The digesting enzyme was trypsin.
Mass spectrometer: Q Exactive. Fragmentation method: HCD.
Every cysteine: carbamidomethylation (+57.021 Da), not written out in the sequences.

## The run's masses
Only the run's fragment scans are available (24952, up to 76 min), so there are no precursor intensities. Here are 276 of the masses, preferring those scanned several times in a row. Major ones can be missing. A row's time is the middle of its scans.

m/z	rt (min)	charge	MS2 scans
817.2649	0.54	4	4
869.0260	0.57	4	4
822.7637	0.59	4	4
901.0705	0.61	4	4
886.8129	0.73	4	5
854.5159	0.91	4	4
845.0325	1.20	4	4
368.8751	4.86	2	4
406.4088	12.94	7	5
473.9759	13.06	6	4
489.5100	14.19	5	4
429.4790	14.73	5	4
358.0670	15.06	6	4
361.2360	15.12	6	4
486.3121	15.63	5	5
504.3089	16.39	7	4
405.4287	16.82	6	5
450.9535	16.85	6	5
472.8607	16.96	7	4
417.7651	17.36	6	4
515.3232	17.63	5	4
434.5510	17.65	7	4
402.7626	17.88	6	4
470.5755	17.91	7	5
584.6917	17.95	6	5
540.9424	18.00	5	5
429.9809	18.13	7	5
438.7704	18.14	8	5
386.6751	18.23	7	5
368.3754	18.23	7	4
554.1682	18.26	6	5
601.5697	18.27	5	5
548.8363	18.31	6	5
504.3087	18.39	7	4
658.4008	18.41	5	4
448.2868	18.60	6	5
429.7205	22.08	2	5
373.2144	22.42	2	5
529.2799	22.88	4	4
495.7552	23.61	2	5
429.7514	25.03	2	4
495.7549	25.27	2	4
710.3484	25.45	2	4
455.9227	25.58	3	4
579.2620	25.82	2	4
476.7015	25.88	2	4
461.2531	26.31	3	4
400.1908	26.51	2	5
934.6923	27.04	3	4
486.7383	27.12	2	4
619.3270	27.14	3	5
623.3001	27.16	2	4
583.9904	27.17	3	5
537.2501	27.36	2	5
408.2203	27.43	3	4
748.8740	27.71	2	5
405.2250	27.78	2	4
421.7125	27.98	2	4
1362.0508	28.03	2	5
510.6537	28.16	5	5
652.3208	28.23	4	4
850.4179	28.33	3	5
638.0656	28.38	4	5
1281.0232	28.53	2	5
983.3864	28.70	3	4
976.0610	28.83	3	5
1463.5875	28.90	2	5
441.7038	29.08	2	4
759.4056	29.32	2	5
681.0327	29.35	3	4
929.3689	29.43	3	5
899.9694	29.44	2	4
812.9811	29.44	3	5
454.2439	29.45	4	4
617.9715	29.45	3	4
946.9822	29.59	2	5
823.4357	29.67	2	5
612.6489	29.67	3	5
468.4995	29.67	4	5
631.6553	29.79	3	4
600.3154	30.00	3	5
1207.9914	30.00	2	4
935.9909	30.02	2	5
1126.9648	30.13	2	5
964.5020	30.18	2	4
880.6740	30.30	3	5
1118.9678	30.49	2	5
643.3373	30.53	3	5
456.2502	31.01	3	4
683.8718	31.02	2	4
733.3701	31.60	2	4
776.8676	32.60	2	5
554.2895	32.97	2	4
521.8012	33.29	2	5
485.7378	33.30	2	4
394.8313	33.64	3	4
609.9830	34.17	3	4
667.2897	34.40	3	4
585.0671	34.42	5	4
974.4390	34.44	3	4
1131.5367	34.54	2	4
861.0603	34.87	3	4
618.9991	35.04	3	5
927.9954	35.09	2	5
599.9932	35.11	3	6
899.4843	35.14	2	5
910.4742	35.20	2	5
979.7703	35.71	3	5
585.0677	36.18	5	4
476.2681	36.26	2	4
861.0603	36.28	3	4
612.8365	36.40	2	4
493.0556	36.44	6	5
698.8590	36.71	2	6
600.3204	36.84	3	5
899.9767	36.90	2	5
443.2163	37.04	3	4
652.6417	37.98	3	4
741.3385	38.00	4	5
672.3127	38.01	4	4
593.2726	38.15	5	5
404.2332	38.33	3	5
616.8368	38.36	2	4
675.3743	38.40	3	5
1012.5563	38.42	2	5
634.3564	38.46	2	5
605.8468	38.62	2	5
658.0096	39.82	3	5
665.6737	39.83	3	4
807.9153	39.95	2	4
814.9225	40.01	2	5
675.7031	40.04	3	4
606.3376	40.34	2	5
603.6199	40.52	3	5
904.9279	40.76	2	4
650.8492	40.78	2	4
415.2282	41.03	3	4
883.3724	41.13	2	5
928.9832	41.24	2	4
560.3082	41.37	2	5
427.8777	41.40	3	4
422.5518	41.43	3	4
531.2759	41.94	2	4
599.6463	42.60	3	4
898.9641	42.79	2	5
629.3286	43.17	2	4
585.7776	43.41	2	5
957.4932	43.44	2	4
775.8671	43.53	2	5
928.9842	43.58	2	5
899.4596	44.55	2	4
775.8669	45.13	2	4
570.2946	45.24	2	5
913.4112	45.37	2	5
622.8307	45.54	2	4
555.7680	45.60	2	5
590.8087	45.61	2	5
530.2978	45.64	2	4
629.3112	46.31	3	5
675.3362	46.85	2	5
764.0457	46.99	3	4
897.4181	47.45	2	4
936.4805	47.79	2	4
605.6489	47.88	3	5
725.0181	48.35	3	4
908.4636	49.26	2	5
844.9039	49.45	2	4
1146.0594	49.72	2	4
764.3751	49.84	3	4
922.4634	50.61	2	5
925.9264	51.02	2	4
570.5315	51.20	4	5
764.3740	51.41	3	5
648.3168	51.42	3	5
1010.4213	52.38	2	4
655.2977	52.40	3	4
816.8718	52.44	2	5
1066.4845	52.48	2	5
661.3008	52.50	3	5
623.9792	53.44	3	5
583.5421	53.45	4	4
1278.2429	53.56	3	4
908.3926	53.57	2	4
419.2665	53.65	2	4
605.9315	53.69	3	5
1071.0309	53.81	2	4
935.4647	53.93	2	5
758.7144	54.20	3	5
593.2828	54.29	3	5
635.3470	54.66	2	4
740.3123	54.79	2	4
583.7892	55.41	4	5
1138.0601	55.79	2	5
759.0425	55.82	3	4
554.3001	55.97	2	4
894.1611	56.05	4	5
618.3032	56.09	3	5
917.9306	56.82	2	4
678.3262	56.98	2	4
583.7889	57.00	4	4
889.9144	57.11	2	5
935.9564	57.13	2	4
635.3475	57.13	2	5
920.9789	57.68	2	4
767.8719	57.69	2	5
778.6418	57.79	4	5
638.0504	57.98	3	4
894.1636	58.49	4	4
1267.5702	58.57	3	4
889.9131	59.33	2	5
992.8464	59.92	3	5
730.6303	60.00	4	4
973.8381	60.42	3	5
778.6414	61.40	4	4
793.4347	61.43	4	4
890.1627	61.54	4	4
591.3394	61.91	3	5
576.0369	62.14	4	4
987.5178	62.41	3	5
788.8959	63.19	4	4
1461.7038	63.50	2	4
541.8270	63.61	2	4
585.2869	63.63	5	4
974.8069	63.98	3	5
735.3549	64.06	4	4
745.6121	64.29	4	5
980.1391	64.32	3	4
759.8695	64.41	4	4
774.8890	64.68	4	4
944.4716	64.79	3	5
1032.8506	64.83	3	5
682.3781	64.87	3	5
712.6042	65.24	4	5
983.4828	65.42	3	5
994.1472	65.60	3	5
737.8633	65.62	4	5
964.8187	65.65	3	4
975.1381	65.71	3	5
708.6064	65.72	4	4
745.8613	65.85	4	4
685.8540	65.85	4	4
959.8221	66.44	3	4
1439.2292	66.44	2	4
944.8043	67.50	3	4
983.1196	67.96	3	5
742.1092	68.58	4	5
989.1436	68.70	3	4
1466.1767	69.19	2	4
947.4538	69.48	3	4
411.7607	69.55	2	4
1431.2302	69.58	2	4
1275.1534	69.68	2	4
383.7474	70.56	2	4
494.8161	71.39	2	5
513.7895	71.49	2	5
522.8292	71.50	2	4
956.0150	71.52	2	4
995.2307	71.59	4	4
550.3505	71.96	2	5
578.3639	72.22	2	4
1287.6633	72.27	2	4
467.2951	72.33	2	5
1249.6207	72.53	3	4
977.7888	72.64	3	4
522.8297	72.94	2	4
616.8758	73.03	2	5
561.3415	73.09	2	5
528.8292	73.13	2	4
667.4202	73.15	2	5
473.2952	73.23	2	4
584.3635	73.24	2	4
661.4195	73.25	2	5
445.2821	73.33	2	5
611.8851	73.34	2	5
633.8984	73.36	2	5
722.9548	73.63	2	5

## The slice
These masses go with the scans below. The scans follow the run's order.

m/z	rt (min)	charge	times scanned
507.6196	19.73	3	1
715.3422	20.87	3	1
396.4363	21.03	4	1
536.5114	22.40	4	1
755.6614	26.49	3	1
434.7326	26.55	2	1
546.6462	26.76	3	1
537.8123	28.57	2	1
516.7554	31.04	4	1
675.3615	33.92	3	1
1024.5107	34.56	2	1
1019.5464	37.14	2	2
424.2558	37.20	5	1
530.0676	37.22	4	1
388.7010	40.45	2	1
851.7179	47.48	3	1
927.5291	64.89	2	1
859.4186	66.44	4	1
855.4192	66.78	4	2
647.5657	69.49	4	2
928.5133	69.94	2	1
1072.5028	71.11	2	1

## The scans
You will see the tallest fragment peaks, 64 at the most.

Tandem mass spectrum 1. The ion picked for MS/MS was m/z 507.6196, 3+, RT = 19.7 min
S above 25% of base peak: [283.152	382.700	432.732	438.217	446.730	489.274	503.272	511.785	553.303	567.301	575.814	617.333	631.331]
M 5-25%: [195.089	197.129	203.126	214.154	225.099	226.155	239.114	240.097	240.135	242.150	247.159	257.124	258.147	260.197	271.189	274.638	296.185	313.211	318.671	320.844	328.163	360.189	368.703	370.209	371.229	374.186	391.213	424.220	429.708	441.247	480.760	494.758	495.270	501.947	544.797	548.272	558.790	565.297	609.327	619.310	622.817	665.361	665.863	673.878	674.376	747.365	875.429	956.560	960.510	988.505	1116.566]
Peaks accounted for: 260.197 = y(2) +LK; 956.560 = y(8); 313.211 = b(2) +RR; 565.297 = b(4) +HD; 283.152 = b(4)++; 318.671 = b(5)++ +A; 382.700 = b(6)++ +Q; 446.730 = b(7)++ +Q; 503.272 = b(8)++ +L; 567.301 = b(9)++ +Q; 631.331 = b(10)++ +Q; 371.229 = y(3)-NH3; 296.185 = b(2)-NH3; 548.272 = b(4)-NH3; 274.638 = b(4)-NH3++; 619.310 = b(5)-NH3; 747.365 = b(6)-NH3; 374.186 = b(6)-NH3++; 875.429 = b(7)-NH3; 438.217 = b(7)-NH3++; 988.505 = b(8)-NH3; 494.758 = b(8)-NH3++; 1116.566 = b(9)-NH3; 558.790 = b(9)-NH3++; 622.817 = b(10)-NH3++; 501.947 = parent-NH3+++; 214.154 = int. QL-CO; 242.150 = int. QL; 257.124 = int. QQ; 328.163 = int. AQQ; 370.209 = int. QQL; 441.247 = int. AQQL
Sequence: RRHDAQQLQQLK (confident, 99%)

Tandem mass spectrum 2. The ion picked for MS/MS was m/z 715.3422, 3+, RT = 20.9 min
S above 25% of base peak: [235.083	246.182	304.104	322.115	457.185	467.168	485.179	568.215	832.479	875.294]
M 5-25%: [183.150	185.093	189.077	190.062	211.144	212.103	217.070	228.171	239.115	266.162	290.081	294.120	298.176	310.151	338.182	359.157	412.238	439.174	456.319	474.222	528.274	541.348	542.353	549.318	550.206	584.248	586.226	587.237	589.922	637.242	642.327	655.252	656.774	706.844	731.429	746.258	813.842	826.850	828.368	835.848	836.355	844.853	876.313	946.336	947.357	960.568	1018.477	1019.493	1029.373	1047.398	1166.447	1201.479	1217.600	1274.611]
Peaks accounted for: 246.182 = y(2) +VK; 456.319 = y(4) +PI; 731.429 = y(7) +STS; 832.479 = y(8) +T; 960.568 = y(9) +K; 549.318 = y(10)++ +H; 235.083 = b(2) +HN[Ammonia-loss]; 322.115 = b(3) +S; 485.179 = b(4) +Y; 586.226 = b(5) +T; 746.258 = b(6) +C; 875.294 = b(7) +E; 946.336 = b(8) +A; 656.774 = b(11)++ +THK; 844.853 = b(15)++; 228.171 = y(2)-H2O; 217.070 = b(2)-H2O; 304.104 = b(3)-H2O; 467.168 = b(4)-H2O; 568.215 = b(5)-H2O; 1029.373 = b(9)-H2O; 835.848 = b(15)-H2O++; 294.120 = a(3); 457.185 = a(4); 183.150 = int. PI-CO; 185.093 = int. SP; 211.144 = int. PI; 239.115 = int. TH; 266.162 = int. HK; 290.081 = int. CE; 298.176 = int. SPI; 310.151 = int. ATH; 836.355 = b(15)-H2O++ iso1
Sequence: HN[Ammonia-loss]SYTCEATHKTSTSPIVK (likely, 75%)

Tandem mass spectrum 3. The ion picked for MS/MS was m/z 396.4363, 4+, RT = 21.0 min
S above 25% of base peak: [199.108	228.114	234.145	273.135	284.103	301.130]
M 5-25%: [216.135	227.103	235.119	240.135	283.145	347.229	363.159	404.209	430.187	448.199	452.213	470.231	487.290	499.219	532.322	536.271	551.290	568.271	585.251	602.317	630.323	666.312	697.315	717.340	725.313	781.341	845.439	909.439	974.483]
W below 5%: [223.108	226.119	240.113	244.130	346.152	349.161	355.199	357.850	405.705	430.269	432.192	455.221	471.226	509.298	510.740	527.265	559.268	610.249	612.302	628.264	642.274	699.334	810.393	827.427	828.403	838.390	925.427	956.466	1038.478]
Peaks accounted for: 234.145 = y(2) +SK; 347.229 = y(3) +L; 551.290 = y(5) +GM[Oxidation]; 666.312 = y(6) +D; 781.341 = y(7) +D; 909.439 = y(8) +K; 455.221 = y(8)++; 1038.478 = y(9) +E; 568.271 = y(10)++ +P; 448.199 = b(3) +FYH; 216.135 = y(2)-H2O; 430.269 = y(4)-CH4SO; 487.290 = y(5)-CH4SO; 602.317 = y(6)-CH4SO; 717.340 = y(7)-CH4SO; 845.439 = y(8)-CH4SO; 974.483 = y(9)-CH4SO; 510.740 = y(9)-H2O++; 536.271 = y(10)-CH4SO++; 559.268 = y(10)-H2O++; 430.187 = b(3)-H2O; 283.145 = a(2); 355.199 = int. PEK; 585.251 = int. PEKDD; 642.274 = int. PEKDDG
Sequence: FYHPEKDDGM[Oxidation]LSK (confident, 99%)

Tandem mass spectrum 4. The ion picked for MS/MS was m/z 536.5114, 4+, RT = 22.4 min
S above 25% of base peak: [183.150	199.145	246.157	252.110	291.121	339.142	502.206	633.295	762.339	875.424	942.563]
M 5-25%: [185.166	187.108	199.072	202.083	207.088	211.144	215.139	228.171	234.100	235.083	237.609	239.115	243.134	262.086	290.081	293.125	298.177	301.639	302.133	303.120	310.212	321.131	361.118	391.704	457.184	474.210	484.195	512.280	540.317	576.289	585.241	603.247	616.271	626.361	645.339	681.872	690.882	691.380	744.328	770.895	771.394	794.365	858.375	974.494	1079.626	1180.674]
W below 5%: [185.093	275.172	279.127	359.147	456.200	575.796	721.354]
Peaks accounted for: 942.563 = y(9); 1079.626 = y(10) +H; 540.317 = y(10)++; 1180.674 = y(11) +T; 626.361 = y(12)++ +A; 690.882 = y(13)++ +E; 770.895 = y(14)++ +C; 252.110 = b(2) +HN; 339.142 = b(3) +S; 502.206 = b(4) +Y; 603.247 = b(5) +T; 302.133 = b(5)++; 633.295 = b(17)+++; 228.171 = y(2)-H2O; 681.872 = y(13)-H2O++; 234.100 = b(2)-H2O; 235.083 = b(2)-NH3; 321.131 = b(3)-H2O; 484.195 = b(4)-H2O; 585.241 = b(5)-H2O; 293.125 = b(5)-H2O++; 474.210 = a(4); 183.150 = int. PI-CO; 185.093 = int. SP; 202.083 = int. NS; 211.144 = int. PI; 239.115 = int. TH; 262.086 = int. TC; 290.081 = int. CE; 298.177 = int. SPI; 310.212 = int. PIV; 361.118 = int. CEA; 691.380 = y(13)++ iso1; 771.394 = y(14)++ iso1
Sequence: HNSYTCEATHKTST[Dehydrated]SPIVK (unlikely, 30%); else HNSYTCEATHKT[Dehydrated]STSPIVK (unlikely, 25%); else HNSYTCEATHKTSTS[Dehydrated]PIVK (unlikely, 15%); else HNSYTCEATHKTS[Dehydrated]TSPIVK (unlikely, 10%)
The site of the modification is ambiguous.

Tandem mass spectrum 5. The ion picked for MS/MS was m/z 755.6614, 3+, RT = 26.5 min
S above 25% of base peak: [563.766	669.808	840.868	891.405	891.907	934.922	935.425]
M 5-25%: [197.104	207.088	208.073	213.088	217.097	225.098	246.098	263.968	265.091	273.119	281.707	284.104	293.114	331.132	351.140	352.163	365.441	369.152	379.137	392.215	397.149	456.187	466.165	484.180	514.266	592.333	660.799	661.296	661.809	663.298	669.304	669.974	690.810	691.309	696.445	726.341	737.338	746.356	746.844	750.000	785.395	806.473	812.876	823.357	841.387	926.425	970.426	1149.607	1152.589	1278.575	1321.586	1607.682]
Peaks accounted for: 823.357 = y(9); 970.426 = y(10) +F; 563.766 = y(11)++ +R; 669.808 = y(13)++ +PD; 726.341 = y(14)++ +I; 840.868 = y(17)++ +GDG; 891.405 = y(18)++ +T; 934.922 = y(19)++ +S; 669.304 = y(20)+++ +H; 397.149 = b(4); 484.180 = b(5) +S; 293.114 = b(6)++ +T; 379.137 = b(8)++ +GD; 273.119 = y(2)-NH3; 661.296 = y(7)-H2O; 1321.586 = y(13)-NH3; 660.799 = y(13)-H2O++; 746.356 = y(15)-NH3++; 926.425 = y(19)-NH3++; 466.165 = b(5)-H2O; 369.152 = a(4); 456.187 = a(5); 750.000 = parent-NH3+++; 197.104 = int. SH-CO; 207.088 = int. SH-H2O; 213.088 = int. PD; 225.098 = int. SH; 891.907 = y(18)++ iso1; 935.425 = y(19)++ iso1
Sequence: DGSHSTGDGIPDRFSGSSSGADR (probable, 90%)

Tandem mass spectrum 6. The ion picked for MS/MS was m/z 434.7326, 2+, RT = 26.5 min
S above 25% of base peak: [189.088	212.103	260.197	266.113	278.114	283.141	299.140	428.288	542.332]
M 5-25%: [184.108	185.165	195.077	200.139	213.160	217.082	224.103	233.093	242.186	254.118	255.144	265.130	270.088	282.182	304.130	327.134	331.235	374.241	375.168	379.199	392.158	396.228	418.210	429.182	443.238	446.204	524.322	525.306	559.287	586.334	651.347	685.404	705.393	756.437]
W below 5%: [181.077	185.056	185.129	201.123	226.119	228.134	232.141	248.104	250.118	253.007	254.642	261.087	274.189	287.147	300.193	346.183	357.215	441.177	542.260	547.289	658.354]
Peaks accounted for: 260.197 = y(2) +LK; 331.235 = y(3) +A; 428.288 = y(4) +P; 542.332 = y(5) +N; 705.393 = y(6) +Y; 327.134 = b(2) +YY; 441.177 = b(3) +N; 242.186 = y(2)-H2O; 525.306 = y(5)-NH3; 299.140 = a(2); 282.182 = int. PAL; 283.141 = int. NPA; 375.168 = int. YNP; 446.204 = int. YNPA
Sequence: YYNPALK (confident, 98%)

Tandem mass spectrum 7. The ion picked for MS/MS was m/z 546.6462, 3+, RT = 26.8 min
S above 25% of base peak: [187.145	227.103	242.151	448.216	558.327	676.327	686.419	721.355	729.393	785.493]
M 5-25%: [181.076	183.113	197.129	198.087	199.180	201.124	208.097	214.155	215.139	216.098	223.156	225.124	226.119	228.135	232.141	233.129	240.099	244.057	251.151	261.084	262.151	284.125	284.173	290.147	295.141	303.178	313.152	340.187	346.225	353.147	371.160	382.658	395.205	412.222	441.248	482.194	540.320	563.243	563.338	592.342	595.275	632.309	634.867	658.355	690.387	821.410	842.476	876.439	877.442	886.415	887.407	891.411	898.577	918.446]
Peaks accounted for: 558.327 = y(6); 686.419 = y(7) +K; 785.493 = y(8) +V; 898.577 = y(9) +L; 634.867 = y(13)++; 242.151 = b(2) +LQ; 540.320 = y(6)-H2O; 690.387 = y(14)-NH3++; 225.124 = b(2)-NH3; 214.155 = a(2); 198.087 = int. GAS-H2O; 216.098 = int. GAS; 226.119 = int. PGA; 284.125 = int. GPE; 313.152 = int. PGAS; 340.187 = int. PEL; 371.160 = int. SGPE; 412.222 = int. PGASV
Sequence: LQQSGPELVKPGASVK (probable, 90%)

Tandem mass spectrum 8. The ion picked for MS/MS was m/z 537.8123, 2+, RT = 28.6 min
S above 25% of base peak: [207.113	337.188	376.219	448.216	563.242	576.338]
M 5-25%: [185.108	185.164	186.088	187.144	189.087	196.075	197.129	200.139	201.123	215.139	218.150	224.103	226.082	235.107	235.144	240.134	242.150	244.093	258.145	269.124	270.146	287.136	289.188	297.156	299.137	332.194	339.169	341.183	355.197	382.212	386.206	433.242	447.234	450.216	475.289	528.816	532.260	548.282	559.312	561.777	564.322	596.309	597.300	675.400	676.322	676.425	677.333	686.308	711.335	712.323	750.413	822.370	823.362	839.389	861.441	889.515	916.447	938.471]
Peaks accounted for: 218.150 = y(2) +AK; 289.188 = y(3) +A; 376.219 = y(4) +S; 475.289 = y(5) +V; 576.338 = y(6) +T; 675.400 = y(7) +V; 186.088 = b(2) +QG; 287.136 = b(3) +T; 200.139 = y(2)-H2O; 201.123 = y(2)-NH3; 559.312 = y(6)-NH3; 269.124 = b(3)-H2O; 382.212 = b(4)-H2O; 240.134 = int. VSA-H2O; 258.145 = int. VSA
Sequence: QGTLVTVSAAK (confident, 99%)

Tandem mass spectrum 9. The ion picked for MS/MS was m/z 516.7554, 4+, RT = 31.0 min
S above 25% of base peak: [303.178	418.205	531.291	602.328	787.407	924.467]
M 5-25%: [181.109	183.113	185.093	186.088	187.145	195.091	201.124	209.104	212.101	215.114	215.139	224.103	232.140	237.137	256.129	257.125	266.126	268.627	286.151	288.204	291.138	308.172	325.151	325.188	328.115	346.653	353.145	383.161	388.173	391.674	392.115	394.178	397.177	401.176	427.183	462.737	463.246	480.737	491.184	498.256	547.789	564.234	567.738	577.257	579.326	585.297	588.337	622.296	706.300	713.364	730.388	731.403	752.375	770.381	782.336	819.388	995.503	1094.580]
Peaks accounted for: 232.140 = y(2) +GR; 303.178 = y(3) +A; 418.205 = y(4) +D; 531.291 = y(5) +L; 602.328 = y(6) +A; 730.388 = y(7) +Q; 787.407 = y(8) +G; 924.467 = y(9) +H; 462.737 = y(9)++; 995.503 = y(10) +A; 498.256 = y(10)++; 1094.580 = y(11) +V; 547.789 = y(11)++; 392.115 = b(3) +M[Oxidation]ED; 491.184 = b(4) +V; 215.114 = y(2)-NH3; 286.151 = y(3)-NH3; 401.176 = y(4)-NH3; 585.297 = y(6)-NH3; 713.364 = y(7)-NH3; 770.381 = y(8)-NH3; 328.115 = b(3)-CH4SO; 427.183 = b(4)-CH4SO; 181.109 = int. AH-CO; 186.088 = int. GQ; 187.145 = int. TL-CO; 209.104 = int. AH; 215.139 = int. TL; 237.137 = int. VH; 257.125 = int. GQA; 266.126 = int. HQ; 308.172 = int. VAH
Sequence: M[Oxidation]EDVHQTLVAHGQALDAGR (confident, 99%)

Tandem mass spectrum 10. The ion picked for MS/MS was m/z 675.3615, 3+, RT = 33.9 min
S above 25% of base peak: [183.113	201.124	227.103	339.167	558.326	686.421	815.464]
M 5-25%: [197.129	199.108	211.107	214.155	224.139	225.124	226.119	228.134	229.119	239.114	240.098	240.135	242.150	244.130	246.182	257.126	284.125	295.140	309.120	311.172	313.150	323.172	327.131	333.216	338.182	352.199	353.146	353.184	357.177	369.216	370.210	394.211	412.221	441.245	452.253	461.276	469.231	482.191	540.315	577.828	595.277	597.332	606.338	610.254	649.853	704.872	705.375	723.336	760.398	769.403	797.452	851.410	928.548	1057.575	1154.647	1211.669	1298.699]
Peaks accounted for: 246.182 = y(2) +VK; 333.216 = y(3) +S; 461.276 = y(5) +GA; 558.326 = y(6) +P; 686.421 = y(7) +K; 815.464 = y(8) +E; 928.548 = y(9) +L; 1154.647 = y(11) +PE; 577.828 = y(11)++; 1211.669 = y(12) +G; 606.338 = y(12)++; 1298.699 = y(13) +S; 649.853 = y(13)++; 229.119 = b(2) +EV; 357.177 = b(3) +Q; 540.315 = y(6)-H2O; 797.452 = y(8)-H2O; 597.332 = y(12)-H2O++; 704.872 = y(14)-H2O++; 705.375 = y(14)-NH3++; 769.403 = y(15)-NH3++; 211.107 = b(2)-H2O; 339.167 = b(3)-H2O; 452.253 = b(4)-H2O; 201.124 = a(2); 199.108 = int. PE-CO; 214.155 = int. QL-CO; 226.119 = int. PGA; 227.103 = int. PE; 228.134 = int. VQ; 242.150 = int. QL; 257.126 = int. QQ; 284.125 = int. GPE; 313.150 = int. PGAS; 370.210 = int. QLQ; 412.221 = int. EKPG; 469.231 = int. PELE
Sequence: EVQLQQSGPELEKPGASVK (confident, 99%)

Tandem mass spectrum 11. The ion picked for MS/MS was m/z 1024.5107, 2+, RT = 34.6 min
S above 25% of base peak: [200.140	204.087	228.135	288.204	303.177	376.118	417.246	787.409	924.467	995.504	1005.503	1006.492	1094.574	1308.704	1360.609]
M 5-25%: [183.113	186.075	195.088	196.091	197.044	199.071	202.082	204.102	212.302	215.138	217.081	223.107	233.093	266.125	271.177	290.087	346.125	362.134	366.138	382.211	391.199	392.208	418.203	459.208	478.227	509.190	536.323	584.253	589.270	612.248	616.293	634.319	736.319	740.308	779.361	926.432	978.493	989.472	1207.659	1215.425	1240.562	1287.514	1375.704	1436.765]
Against scan 9, the neutral mass is about 15.99 Da lighter. The peaks in common include scan 9's y(3), y(4), y(8), y(9), y(10) and y(11).
Peaks accounted for: 303.177 = y(3) +AGR; 418.203 = y(4) +D; 787.409 = y(8); 924.467 = y(9) +H; 995.504 = y(10) +A; 1094.574 = y(11) +V; 1207.659 = y(12) +L; 1308.704 = y(13) +T; 1436.765 = y(14) +Q; 376.118 = b(3) +MED; 612.248 = b(5) +VH; 740.308 = b(6) +Q; 233.093 = a(2); 584.253 = a(5); 266.125 = int. AHG
Sequence: MEDVHQTLVAHGQALDAGR (probable, 90%)

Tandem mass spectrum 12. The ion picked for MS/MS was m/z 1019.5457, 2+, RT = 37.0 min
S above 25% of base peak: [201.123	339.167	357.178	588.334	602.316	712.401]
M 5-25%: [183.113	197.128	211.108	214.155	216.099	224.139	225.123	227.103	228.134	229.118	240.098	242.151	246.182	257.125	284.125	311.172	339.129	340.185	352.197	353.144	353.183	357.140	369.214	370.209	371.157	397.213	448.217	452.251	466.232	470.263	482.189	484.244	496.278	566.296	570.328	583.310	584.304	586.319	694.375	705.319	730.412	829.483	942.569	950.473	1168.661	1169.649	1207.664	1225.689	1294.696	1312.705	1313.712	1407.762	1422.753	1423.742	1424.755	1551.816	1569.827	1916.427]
Relative to scan 10, the neutral mass is about 14.01 Da heavier. Shared peaks include that scan's b(2), b(3) and y(2). Moved by the same mass: that scan's y(8) to 829.483, y(9) to 942.569, y(11) to 1168.661, y(12) to 1225.689, y(13) to 1312.705.
Peaks accounted for: 246.182 = y(2) +VK; 829.483 = y(8); 942.569 = y(9) +L; 1168.661 = y(11) +PE; 1225.689 = y(12) +G; 1312.705 = y(13) +S; 229.118 = b(2) +EV; 357.178 = b(3) +Q; 470.263 = b(4) +L; 1207.664 = y(12)-H2O; 1294.696 = y(13)-H2O; 1422.753 = y(14)-H2O; 1423.742 = y(14)-NH3; 1551.816 = y(15)-NH3; 211.108 = b(2)-H2O; 339.167 = b(3)-H2O; 452.251 = b(4)-H2O; 950.473 = b(9)-NH3; 201.123 = a(2); 216.099 = int. GAS; 284.125 = int. GPE; 340.185 = int. PEL; 369.214 = int. EK[Methyl]P; 370.209 = int. QLQ; 371.157 = int. SGPE; 397.213 = int. GPEL; 1313.712 = y(13) iso1; 1424.755 = y(14)-NH3 iso1
Sequence: EVQLQQSGPELEK[Methyl]PGASVK (possible, 50%); else EVQLQQSGPELE[Methyl]KPGASVK (unlikely, 35%)
The site of the modification is ambiguous.

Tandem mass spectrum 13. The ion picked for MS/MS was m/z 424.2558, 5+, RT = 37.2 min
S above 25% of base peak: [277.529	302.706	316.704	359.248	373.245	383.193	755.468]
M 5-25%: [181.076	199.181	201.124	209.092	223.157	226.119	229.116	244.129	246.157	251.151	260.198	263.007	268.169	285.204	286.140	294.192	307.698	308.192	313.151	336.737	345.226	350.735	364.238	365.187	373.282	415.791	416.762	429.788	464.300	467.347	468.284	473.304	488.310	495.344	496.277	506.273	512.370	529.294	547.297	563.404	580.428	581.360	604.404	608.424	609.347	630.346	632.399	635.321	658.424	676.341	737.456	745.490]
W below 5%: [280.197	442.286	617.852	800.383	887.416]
Peaks accounted for: 260.198 = y(2) +LK; 373.282 = y(3) +L; 488.310 = y(4) +D; 755.468 = y(7) +PGL; 442.286 = y(8)++ +K; 630.346 = y(12)++; 285.204 = b(2) +RK; 495.344 = b(4) +PL; 632.399 = b(5) +H; 316.704 = b(5)++; 745.490 = b(6) +L; 373.245 = b(6)++; 429.788 = b(7)++ +I; 473.304 = b(8)++ +S; 617.852 = b(11)++ +SSD; 737.456 = y(7)-H2O; 307.698 = b(5)-H2O++; 308.192 = b(5)-NH3++; 464.300 = b(8)-H2O++; 467.347 = a(4); 604.404 = a(5); 201.124 = int. IS; 223.157 = int. LH-CO; 244.129 = int. DK; 251.151 = int. LH; 286.140 = int. GLD; 383.193 = int. PGLD; 496.277 = int. PGLDL
Sequence: RKPLHLISSSDKPGLDLLK (confident, 99%)

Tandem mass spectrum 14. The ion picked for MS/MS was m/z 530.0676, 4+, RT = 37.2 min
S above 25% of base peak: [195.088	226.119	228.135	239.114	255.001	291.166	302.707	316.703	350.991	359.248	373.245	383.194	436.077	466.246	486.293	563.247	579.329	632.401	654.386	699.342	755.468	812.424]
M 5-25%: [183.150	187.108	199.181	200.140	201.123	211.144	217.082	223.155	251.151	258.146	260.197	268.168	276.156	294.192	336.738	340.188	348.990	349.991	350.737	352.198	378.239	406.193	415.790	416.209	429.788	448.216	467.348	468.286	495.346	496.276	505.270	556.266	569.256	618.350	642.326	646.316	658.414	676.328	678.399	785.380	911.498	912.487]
Same neutral mass as scan 13, at another charge and at about the same time. The peaks in common include scan 13's b(4), b(5), b(5)++, b(6)++, b(7)++, y(2) and y(7).
Peaks accounted for: 260.197 = y(2) +LK; 658.414 = y(6); 755.468 = y(7) +P; 378.239 = y(7)++; 654.386 = y(18)+++; 495.346 = b(4); 632.401 = b(5) +H; 316.703 = b(5)++; 373.245 = b(6)++ +L; 429.788 = b(7)++ +I; 467.348 = a(4); 268.168 = int. PGL; 383.194 = int. PGLD; 496.276 = int. PGLDL
Sequence: RKPLHLISSSDKPGLDLLK (confident, 99%)

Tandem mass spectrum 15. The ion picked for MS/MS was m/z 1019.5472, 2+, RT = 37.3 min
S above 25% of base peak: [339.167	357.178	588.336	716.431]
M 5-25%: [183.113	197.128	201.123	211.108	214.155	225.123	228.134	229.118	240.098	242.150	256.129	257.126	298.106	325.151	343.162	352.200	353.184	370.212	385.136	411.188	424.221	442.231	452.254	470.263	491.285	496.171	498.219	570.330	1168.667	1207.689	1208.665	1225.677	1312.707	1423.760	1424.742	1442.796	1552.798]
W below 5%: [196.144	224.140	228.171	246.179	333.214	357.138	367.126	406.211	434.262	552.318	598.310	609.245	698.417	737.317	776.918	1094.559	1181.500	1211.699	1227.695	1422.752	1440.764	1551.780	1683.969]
Peaks accounted for: 246.179 = y(2) +VK; 333.214 = y(3) +S; 1168.667 = y(11); 1225.677 = y(12) +G; 1312.707 = y(13) +S; 1440.764 = y(14) +Q; 229.118 = b(2) +EV; 357.178 = b(3) +Q; 470.263 = b(4) +L; 598.310 = b(5) +Q; 228.171 = y(2)-H2O; 1207.689 = y(12)-H2O; 1208.665 = y(12)-NH3; 1422.752 = y(14)-H2O; 1423.760 = y(14)-NH3; 1551.780 = y(15)-NH3; 211.108 = b(2)-H2O; 339.167 = b(3)-H2O; 452.254 = b(4)-H2O; 201.123 = a(2)
Sequence: EVQLQQSGPELEK[Methyl]PGASVK (unlikely, 35%); else EVQLQQSGPE[Methyl]LEKPGASVK (unlikely, 25%); else EVQLQQSGPELE[Methyl]KPGASVK (unlikely, 25%)
The site of the modification is ambiguous.

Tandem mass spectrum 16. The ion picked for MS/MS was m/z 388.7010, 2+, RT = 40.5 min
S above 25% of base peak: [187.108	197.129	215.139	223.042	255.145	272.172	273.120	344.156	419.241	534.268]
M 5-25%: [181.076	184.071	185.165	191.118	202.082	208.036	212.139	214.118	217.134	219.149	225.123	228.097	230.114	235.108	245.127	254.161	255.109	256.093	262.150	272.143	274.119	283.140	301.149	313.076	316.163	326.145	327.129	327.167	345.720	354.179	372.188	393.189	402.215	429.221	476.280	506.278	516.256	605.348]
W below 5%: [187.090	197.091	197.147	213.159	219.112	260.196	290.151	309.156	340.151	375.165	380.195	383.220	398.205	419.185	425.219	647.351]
Peaks accounted for: 187.108 = y(2) +PA; 214.118 = b(2) +VN; 301.149 = b(3) +S; 372.188 = b(4) +A; 316.163 = y(3)-H2O; 197.091 = b(2)-NH3; 283.140 = b(3)-H2O; 354.179 = b(4)-H2O; 425.219 = b(5)-H2O; 380.195 = parent-NH3++
Sequence: VNSAAFPA (possible, 50%)

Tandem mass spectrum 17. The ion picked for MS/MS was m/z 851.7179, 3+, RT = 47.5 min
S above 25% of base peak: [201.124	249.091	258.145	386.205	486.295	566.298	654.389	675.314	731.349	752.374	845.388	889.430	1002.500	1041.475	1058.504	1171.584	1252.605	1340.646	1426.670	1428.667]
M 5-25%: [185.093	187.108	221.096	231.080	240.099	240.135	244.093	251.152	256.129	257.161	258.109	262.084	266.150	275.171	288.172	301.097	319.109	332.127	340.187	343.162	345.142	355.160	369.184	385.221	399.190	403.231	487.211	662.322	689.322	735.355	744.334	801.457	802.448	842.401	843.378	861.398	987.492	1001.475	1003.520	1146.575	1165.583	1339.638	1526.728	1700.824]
Peaks accounted for: 275.171 = y(2) +QK; 403.231 = y(3) +Q; 566.298 = y(4) +Y; 752.374 = y(5) +W; 889.430 = y(6) +H; 1002.500 = y(7) +L; 1165.583 = y(8) +Y; 1252.605 = y(9) +S; 1339.638 = y(10) +S; 1426.670 = y(11) +S; 201.124 = b(2) +VT; 257.161 = y(2)-H2O; 258.145 = y(2)-NH3; 385.221 = y(3)-H2O; 386.205 = y(3)-NH3; 735.355 = y(5)-NH3; 301.097 = int. CSA-H2O; 319.109 = int. CSA; 487.211 = int. HWY; 1340.646 = y(10) iso1
Sequence: VTM[Oxidation]TCSASSSVSSSYLHWYQQK (confident, 99%)

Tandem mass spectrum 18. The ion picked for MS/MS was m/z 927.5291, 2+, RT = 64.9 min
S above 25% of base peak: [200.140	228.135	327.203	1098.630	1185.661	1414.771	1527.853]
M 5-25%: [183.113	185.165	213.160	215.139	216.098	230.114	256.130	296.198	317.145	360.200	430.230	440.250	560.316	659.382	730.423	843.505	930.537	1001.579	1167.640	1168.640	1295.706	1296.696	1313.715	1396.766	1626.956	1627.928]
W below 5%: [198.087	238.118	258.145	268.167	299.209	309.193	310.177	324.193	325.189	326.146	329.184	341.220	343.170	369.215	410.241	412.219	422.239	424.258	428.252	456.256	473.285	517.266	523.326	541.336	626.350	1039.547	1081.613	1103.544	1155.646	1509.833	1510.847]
Peaks accounted for: 360.200 = y(3) +GQR; 473.285 = y(4) +L; 560.316 = y(5) +S; 659.382 = y(6) +V; 730.423 = y(7) +A; 843.505 = y(8) +L; 930.537 = y(9) +S; 1001.579 = y(10) +A; 1098.630 = y(11) +P; 1185.661 = y(12) +S; 1313.715 = y(13) +Q; 1414.771 = y(14) +T; 1527.853 = y(15) +L; 228.135 = b(2) +NI; 327.203 = b(3) +V; 541.336 = b(5) +LT; 343.170 = y(3)-NH3; 456.256 = y(4)-NH3; 1167.640 = y(12)-H2O; 1168.640 = y(12)-NH3; 1295.706 = y(13)-H2O; 1296.696 = y(13)-NH3; 1396.766 = y(14)-H2O; 1509.833 = y(15)-H2O; 309.193 = b(3)-H2O; 310.177 = b(3)-NH3; 523.326 = b(5)-H2O; 200.140 = a(2); 299.209 = a(3); 185.165 = int. IV-CO; 198.087 = int. QS-H2O; 213.160 = int. IV; 215.139 = int. LT; 216.098 = int. QS; 230.114 = int. TQ; 238.118 = int. SPA-H2O; 256.130 = int. SPA; 258.145 = int. AVS; 317.145 = int. TQS; 369.215 = int. PASL; 430.230 = int. LTQS; 440.250 = int. PASLA; 1510.847 = y(15)-H2O iso1
Sequence: NIVLTQSPASLAVSLGQR (confident, 99%)

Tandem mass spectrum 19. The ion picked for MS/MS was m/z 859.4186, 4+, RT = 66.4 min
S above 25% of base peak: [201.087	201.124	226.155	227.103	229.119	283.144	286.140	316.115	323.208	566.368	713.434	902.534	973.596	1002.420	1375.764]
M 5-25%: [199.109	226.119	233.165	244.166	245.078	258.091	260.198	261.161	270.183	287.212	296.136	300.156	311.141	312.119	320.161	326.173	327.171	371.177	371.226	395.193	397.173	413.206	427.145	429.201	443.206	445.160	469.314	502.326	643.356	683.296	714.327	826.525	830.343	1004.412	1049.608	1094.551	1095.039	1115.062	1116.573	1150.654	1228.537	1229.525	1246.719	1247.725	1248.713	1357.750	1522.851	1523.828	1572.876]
Peaks accounted for: 260.198 = y(2) +IK; 502.326 = y(4) +LE; 902.534 = y(9); 1049.608 = y(10) +F; 1150.654 = y(11) +T
Sequence: MEAEDLGIYFCSQTTHVPW[Oxidation]TFGGGTKLEIK at M+3 (unlikely, 30%); else M[Oxidation]EAEDLGIYFCSQTTHVPWTFGGGTKLEIK at M+3 (unlikely, 20%)
The site of the modification is ambiguous.

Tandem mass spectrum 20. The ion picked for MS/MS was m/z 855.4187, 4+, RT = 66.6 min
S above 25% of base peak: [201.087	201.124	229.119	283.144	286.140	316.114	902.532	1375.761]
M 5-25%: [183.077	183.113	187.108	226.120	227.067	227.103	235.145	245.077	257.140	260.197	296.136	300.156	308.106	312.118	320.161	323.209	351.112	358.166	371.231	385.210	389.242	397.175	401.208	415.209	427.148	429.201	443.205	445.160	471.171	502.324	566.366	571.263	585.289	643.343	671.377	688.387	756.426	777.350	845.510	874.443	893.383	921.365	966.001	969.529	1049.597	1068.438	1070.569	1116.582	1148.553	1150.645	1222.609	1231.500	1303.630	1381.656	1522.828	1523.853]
Peaks accounted for: 260.197 = y(2) +IK; 389.242 = y(3) +E; 502.324 = y(4) +L; 845.510 = y(8); 902.532 = y(9) +G; 1049.597 = y(10) +F; 1150.645 = y(11) +T; 371.231 = y(3)-H2O
Sequence: MEAEDLGIYFCSQTTHVPWTFGGGTKLEIK at M+3 (possible, 60%)

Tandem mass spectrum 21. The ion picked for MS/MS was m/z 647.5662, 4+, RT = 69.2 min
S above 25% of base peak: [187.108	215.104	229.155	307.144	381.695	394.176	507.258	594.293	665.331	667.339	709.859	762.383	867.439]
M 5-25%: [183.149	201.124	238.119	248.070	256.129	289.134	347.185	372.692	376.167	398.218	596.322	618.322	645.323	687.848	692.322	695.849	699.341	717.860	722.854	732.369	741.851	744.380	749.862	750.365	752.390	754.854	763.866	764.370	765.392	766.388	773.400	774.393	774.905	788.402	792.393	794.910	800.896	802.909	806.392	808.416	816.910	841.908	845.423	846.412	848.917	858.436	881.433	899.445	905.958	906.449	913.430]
Peaks accounted for: none made
Sequence: no peptide assigned

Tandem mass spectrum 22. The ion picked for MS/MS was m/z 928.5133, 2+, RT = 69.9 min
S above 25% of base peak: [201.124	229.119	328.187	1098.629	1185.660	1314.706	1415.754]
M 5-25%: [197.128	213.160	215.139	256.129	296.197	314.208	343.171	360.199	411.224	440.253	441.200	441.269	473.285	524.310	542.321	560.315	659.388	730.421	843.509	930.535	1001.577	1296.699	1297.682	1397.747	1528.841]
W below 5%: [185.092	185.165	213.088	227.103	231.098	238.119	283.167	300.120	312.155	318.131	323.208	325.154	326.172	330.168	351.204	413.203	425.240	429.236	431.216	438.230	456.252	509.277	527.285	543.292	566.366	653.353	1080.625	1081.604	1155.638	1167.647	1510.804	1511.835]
Compared with scan 18, the neutral mass is about 1.97 Da heavier. Recurring here: that scan's y(5), y(6), y(7), y(8), y(9), y(10), y(11) and y(12).
Peaks accounted for: 360.199 = y(3) +GQR; 473.285 = y(4) +L; 560.315 = y(5) +S; 659.388 = y(6) +V; 730.421 = y(7) +A; 843.509 = y(8) +L; 930.535 = y(9) +S; 1001.577 = y(10) +A; 1098.629 = y(11) +P; 1185.660 = y(12) +S; 1314.706 = y(13) +Q[Deamidated]; 1415.754 = y(14) +T; 1528.841 = y(15) +L; 229.119 = b(2) +N[Deamidated]I; 328.187 = b(3) +V; 441.269 = b(4) +L; 542.321 = b(5) +T; 1296.699 = b(13); 343.171 = y(3)-NH3; 456.252 = y(4)-NH3; 543.292 = y(5)-NH3; 1080.625 = y(11)-H2O; 1081.604 = y(11)-NH3; 1167.647 = y(12)-H2O; 1297.682 = y(13)-NH3; 1397.747 = y(14)-H2O; 1510.804 = y(15)-H2O; 524.310 = b(5)-H2O; 653.353 = b(6)-H2O; 201.124 = a(2); 185.092 = int. SP; 185.165 = int. IV-CO; 197.128 = int. LT-H2O; 213.088 = int. TQ[Deamidated]-H2O; 213.160 = int. IV; 215.139 = int. LT; 231.098 = int. TQ[Deamidated]; 238.119 = int. SPA-H2O; 256.129 = int. SPA; 296.197 = int. VLT-H2O; 300.120 = int. TQ[Deamidated]S-H2O; 314.208 = int. VLT; 318.131 = int. TQ[Deamidated]S; 431.216 = int. LTQ[Deamidated]S; 440.253 = int. PASLA
Sequence: N[Deamidated]IVLTQ[Deamidated]SPASLAVSLGQR (confident, 98%)

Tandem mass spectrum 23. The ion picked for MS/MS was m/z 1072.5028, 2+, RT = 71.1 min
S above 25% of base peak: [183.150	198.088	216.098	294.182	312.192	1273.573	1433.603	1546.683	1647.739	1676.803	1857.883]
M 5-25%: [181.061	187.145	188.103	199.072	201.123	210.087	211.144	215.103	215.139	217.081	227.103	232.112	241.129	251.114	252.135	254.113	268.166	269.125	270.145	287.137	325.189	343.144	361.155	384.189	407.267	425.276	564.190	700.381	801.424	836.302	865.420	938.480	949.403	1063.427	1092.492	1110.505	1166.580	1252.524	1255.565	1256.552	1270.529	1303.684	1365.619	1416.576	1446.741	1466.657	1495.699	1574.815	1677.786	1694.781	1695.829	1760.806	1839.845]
Peaks accounted for: 564.190 = y(5); 836.302 = y(8) +GSQ; 949.403 = y(9) +I; 1063.427 = y(10) +N; 1273.573 = y(12) +PL; 1433.603 = y(13) +C; 1546.683 = y(14) +L; 1647.739 = y(15) +T; 1760.806 = y(16) +L; 1857.883 = y(17) +P; 216.098 = b(2) +NT; 287.137 = b(3) +A; 384.189 = b(4) +P; 1255.565 = y(12)-H2O; 1256.552 = y(12)-NH3; 1416.576 = y(13)-NH3; 1839.845 = y(17)-H2O; 198.088 = b(2)-H2O; 199.072 = b(2)-NH3; 269.125 = b(3)-H2O; 188.103 = a(2); 183.150 = int. PL-CO; 187.145 = int. LT-CO; 211.144 = int. PL; 215.139 = int. LT; 252.135 = int. TAP-H2O; 270.145 = int. TAP; 294.182 = int. PLT-H2O; 312.192 = int. PLT; 325.189 = int. PLN; 425.276 = int. PLTL
Sequence: NTAPLTLCPLNIGSQGSTDY + a sodium ion in place of a proton (+21.982 Da) (site open) (probable, 90%)

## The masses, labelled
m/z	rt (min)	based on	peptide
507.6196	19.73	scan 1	RRHDAQQLQQLK
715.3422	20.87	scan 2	HN[Ammonia-loss]SYTCEATHKTSTSPIVK (uncertain)
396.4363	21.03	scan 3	FYHPEKDDGM[Oxidation]LSK
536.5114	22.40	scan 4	HNSYTCEATHKTST[Dehydrated]SPIVK (only a guess)
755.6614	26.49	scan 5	DGSHSTGDGIPDRFSGSSSGADR
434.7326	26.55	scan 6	YYNPALK
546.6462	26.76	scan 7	LQQSGPELVKPGASVK
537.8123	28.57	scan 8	QGTLVTVSAAK
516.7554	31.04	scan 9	M[Oxidation]EDVHQTLVAHGQALDAGR
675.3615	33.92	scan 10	EVQLQQSGPELEKPGASVK
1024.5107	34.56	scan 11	MEDVHQTLVAHGQALDAGR
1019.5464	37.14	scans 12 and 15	EVQLQQSGPELEK[Methyl]PGASVK (site uncertain)
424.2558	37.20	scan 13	RKPLHLISSSDKPGLDLLK
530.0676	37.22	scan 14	RKPLHLISSSDKPGLDLLK
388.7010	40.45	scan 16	VNSAAFPA (only a guess)
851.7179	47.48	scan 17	VTM[Oxidation]TCSASSSVSSSYLHWYQQK
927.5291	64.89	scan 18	NIVLTQSPASLAVSLGQR
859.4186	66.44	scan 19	MEAEDLGIYFCSQTTHVPW[Oxidation]TFGGGTKLEIK at M+3 (only a guess)
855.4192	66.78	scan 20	MEAEDLGIYFCSQTTHVPWTFGGGTKLEIK at M+3 (uncertain)
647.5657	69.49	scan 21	unassigned
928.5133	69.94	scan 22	N[Deamidated]IVLTQ[Deamidated]SPASLAVSLGQR
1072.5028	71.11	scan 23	NTAPLTLCPLNIGSQGSTDY with a sodium ion in place of a proton (+21.982 Da) (unlocalised)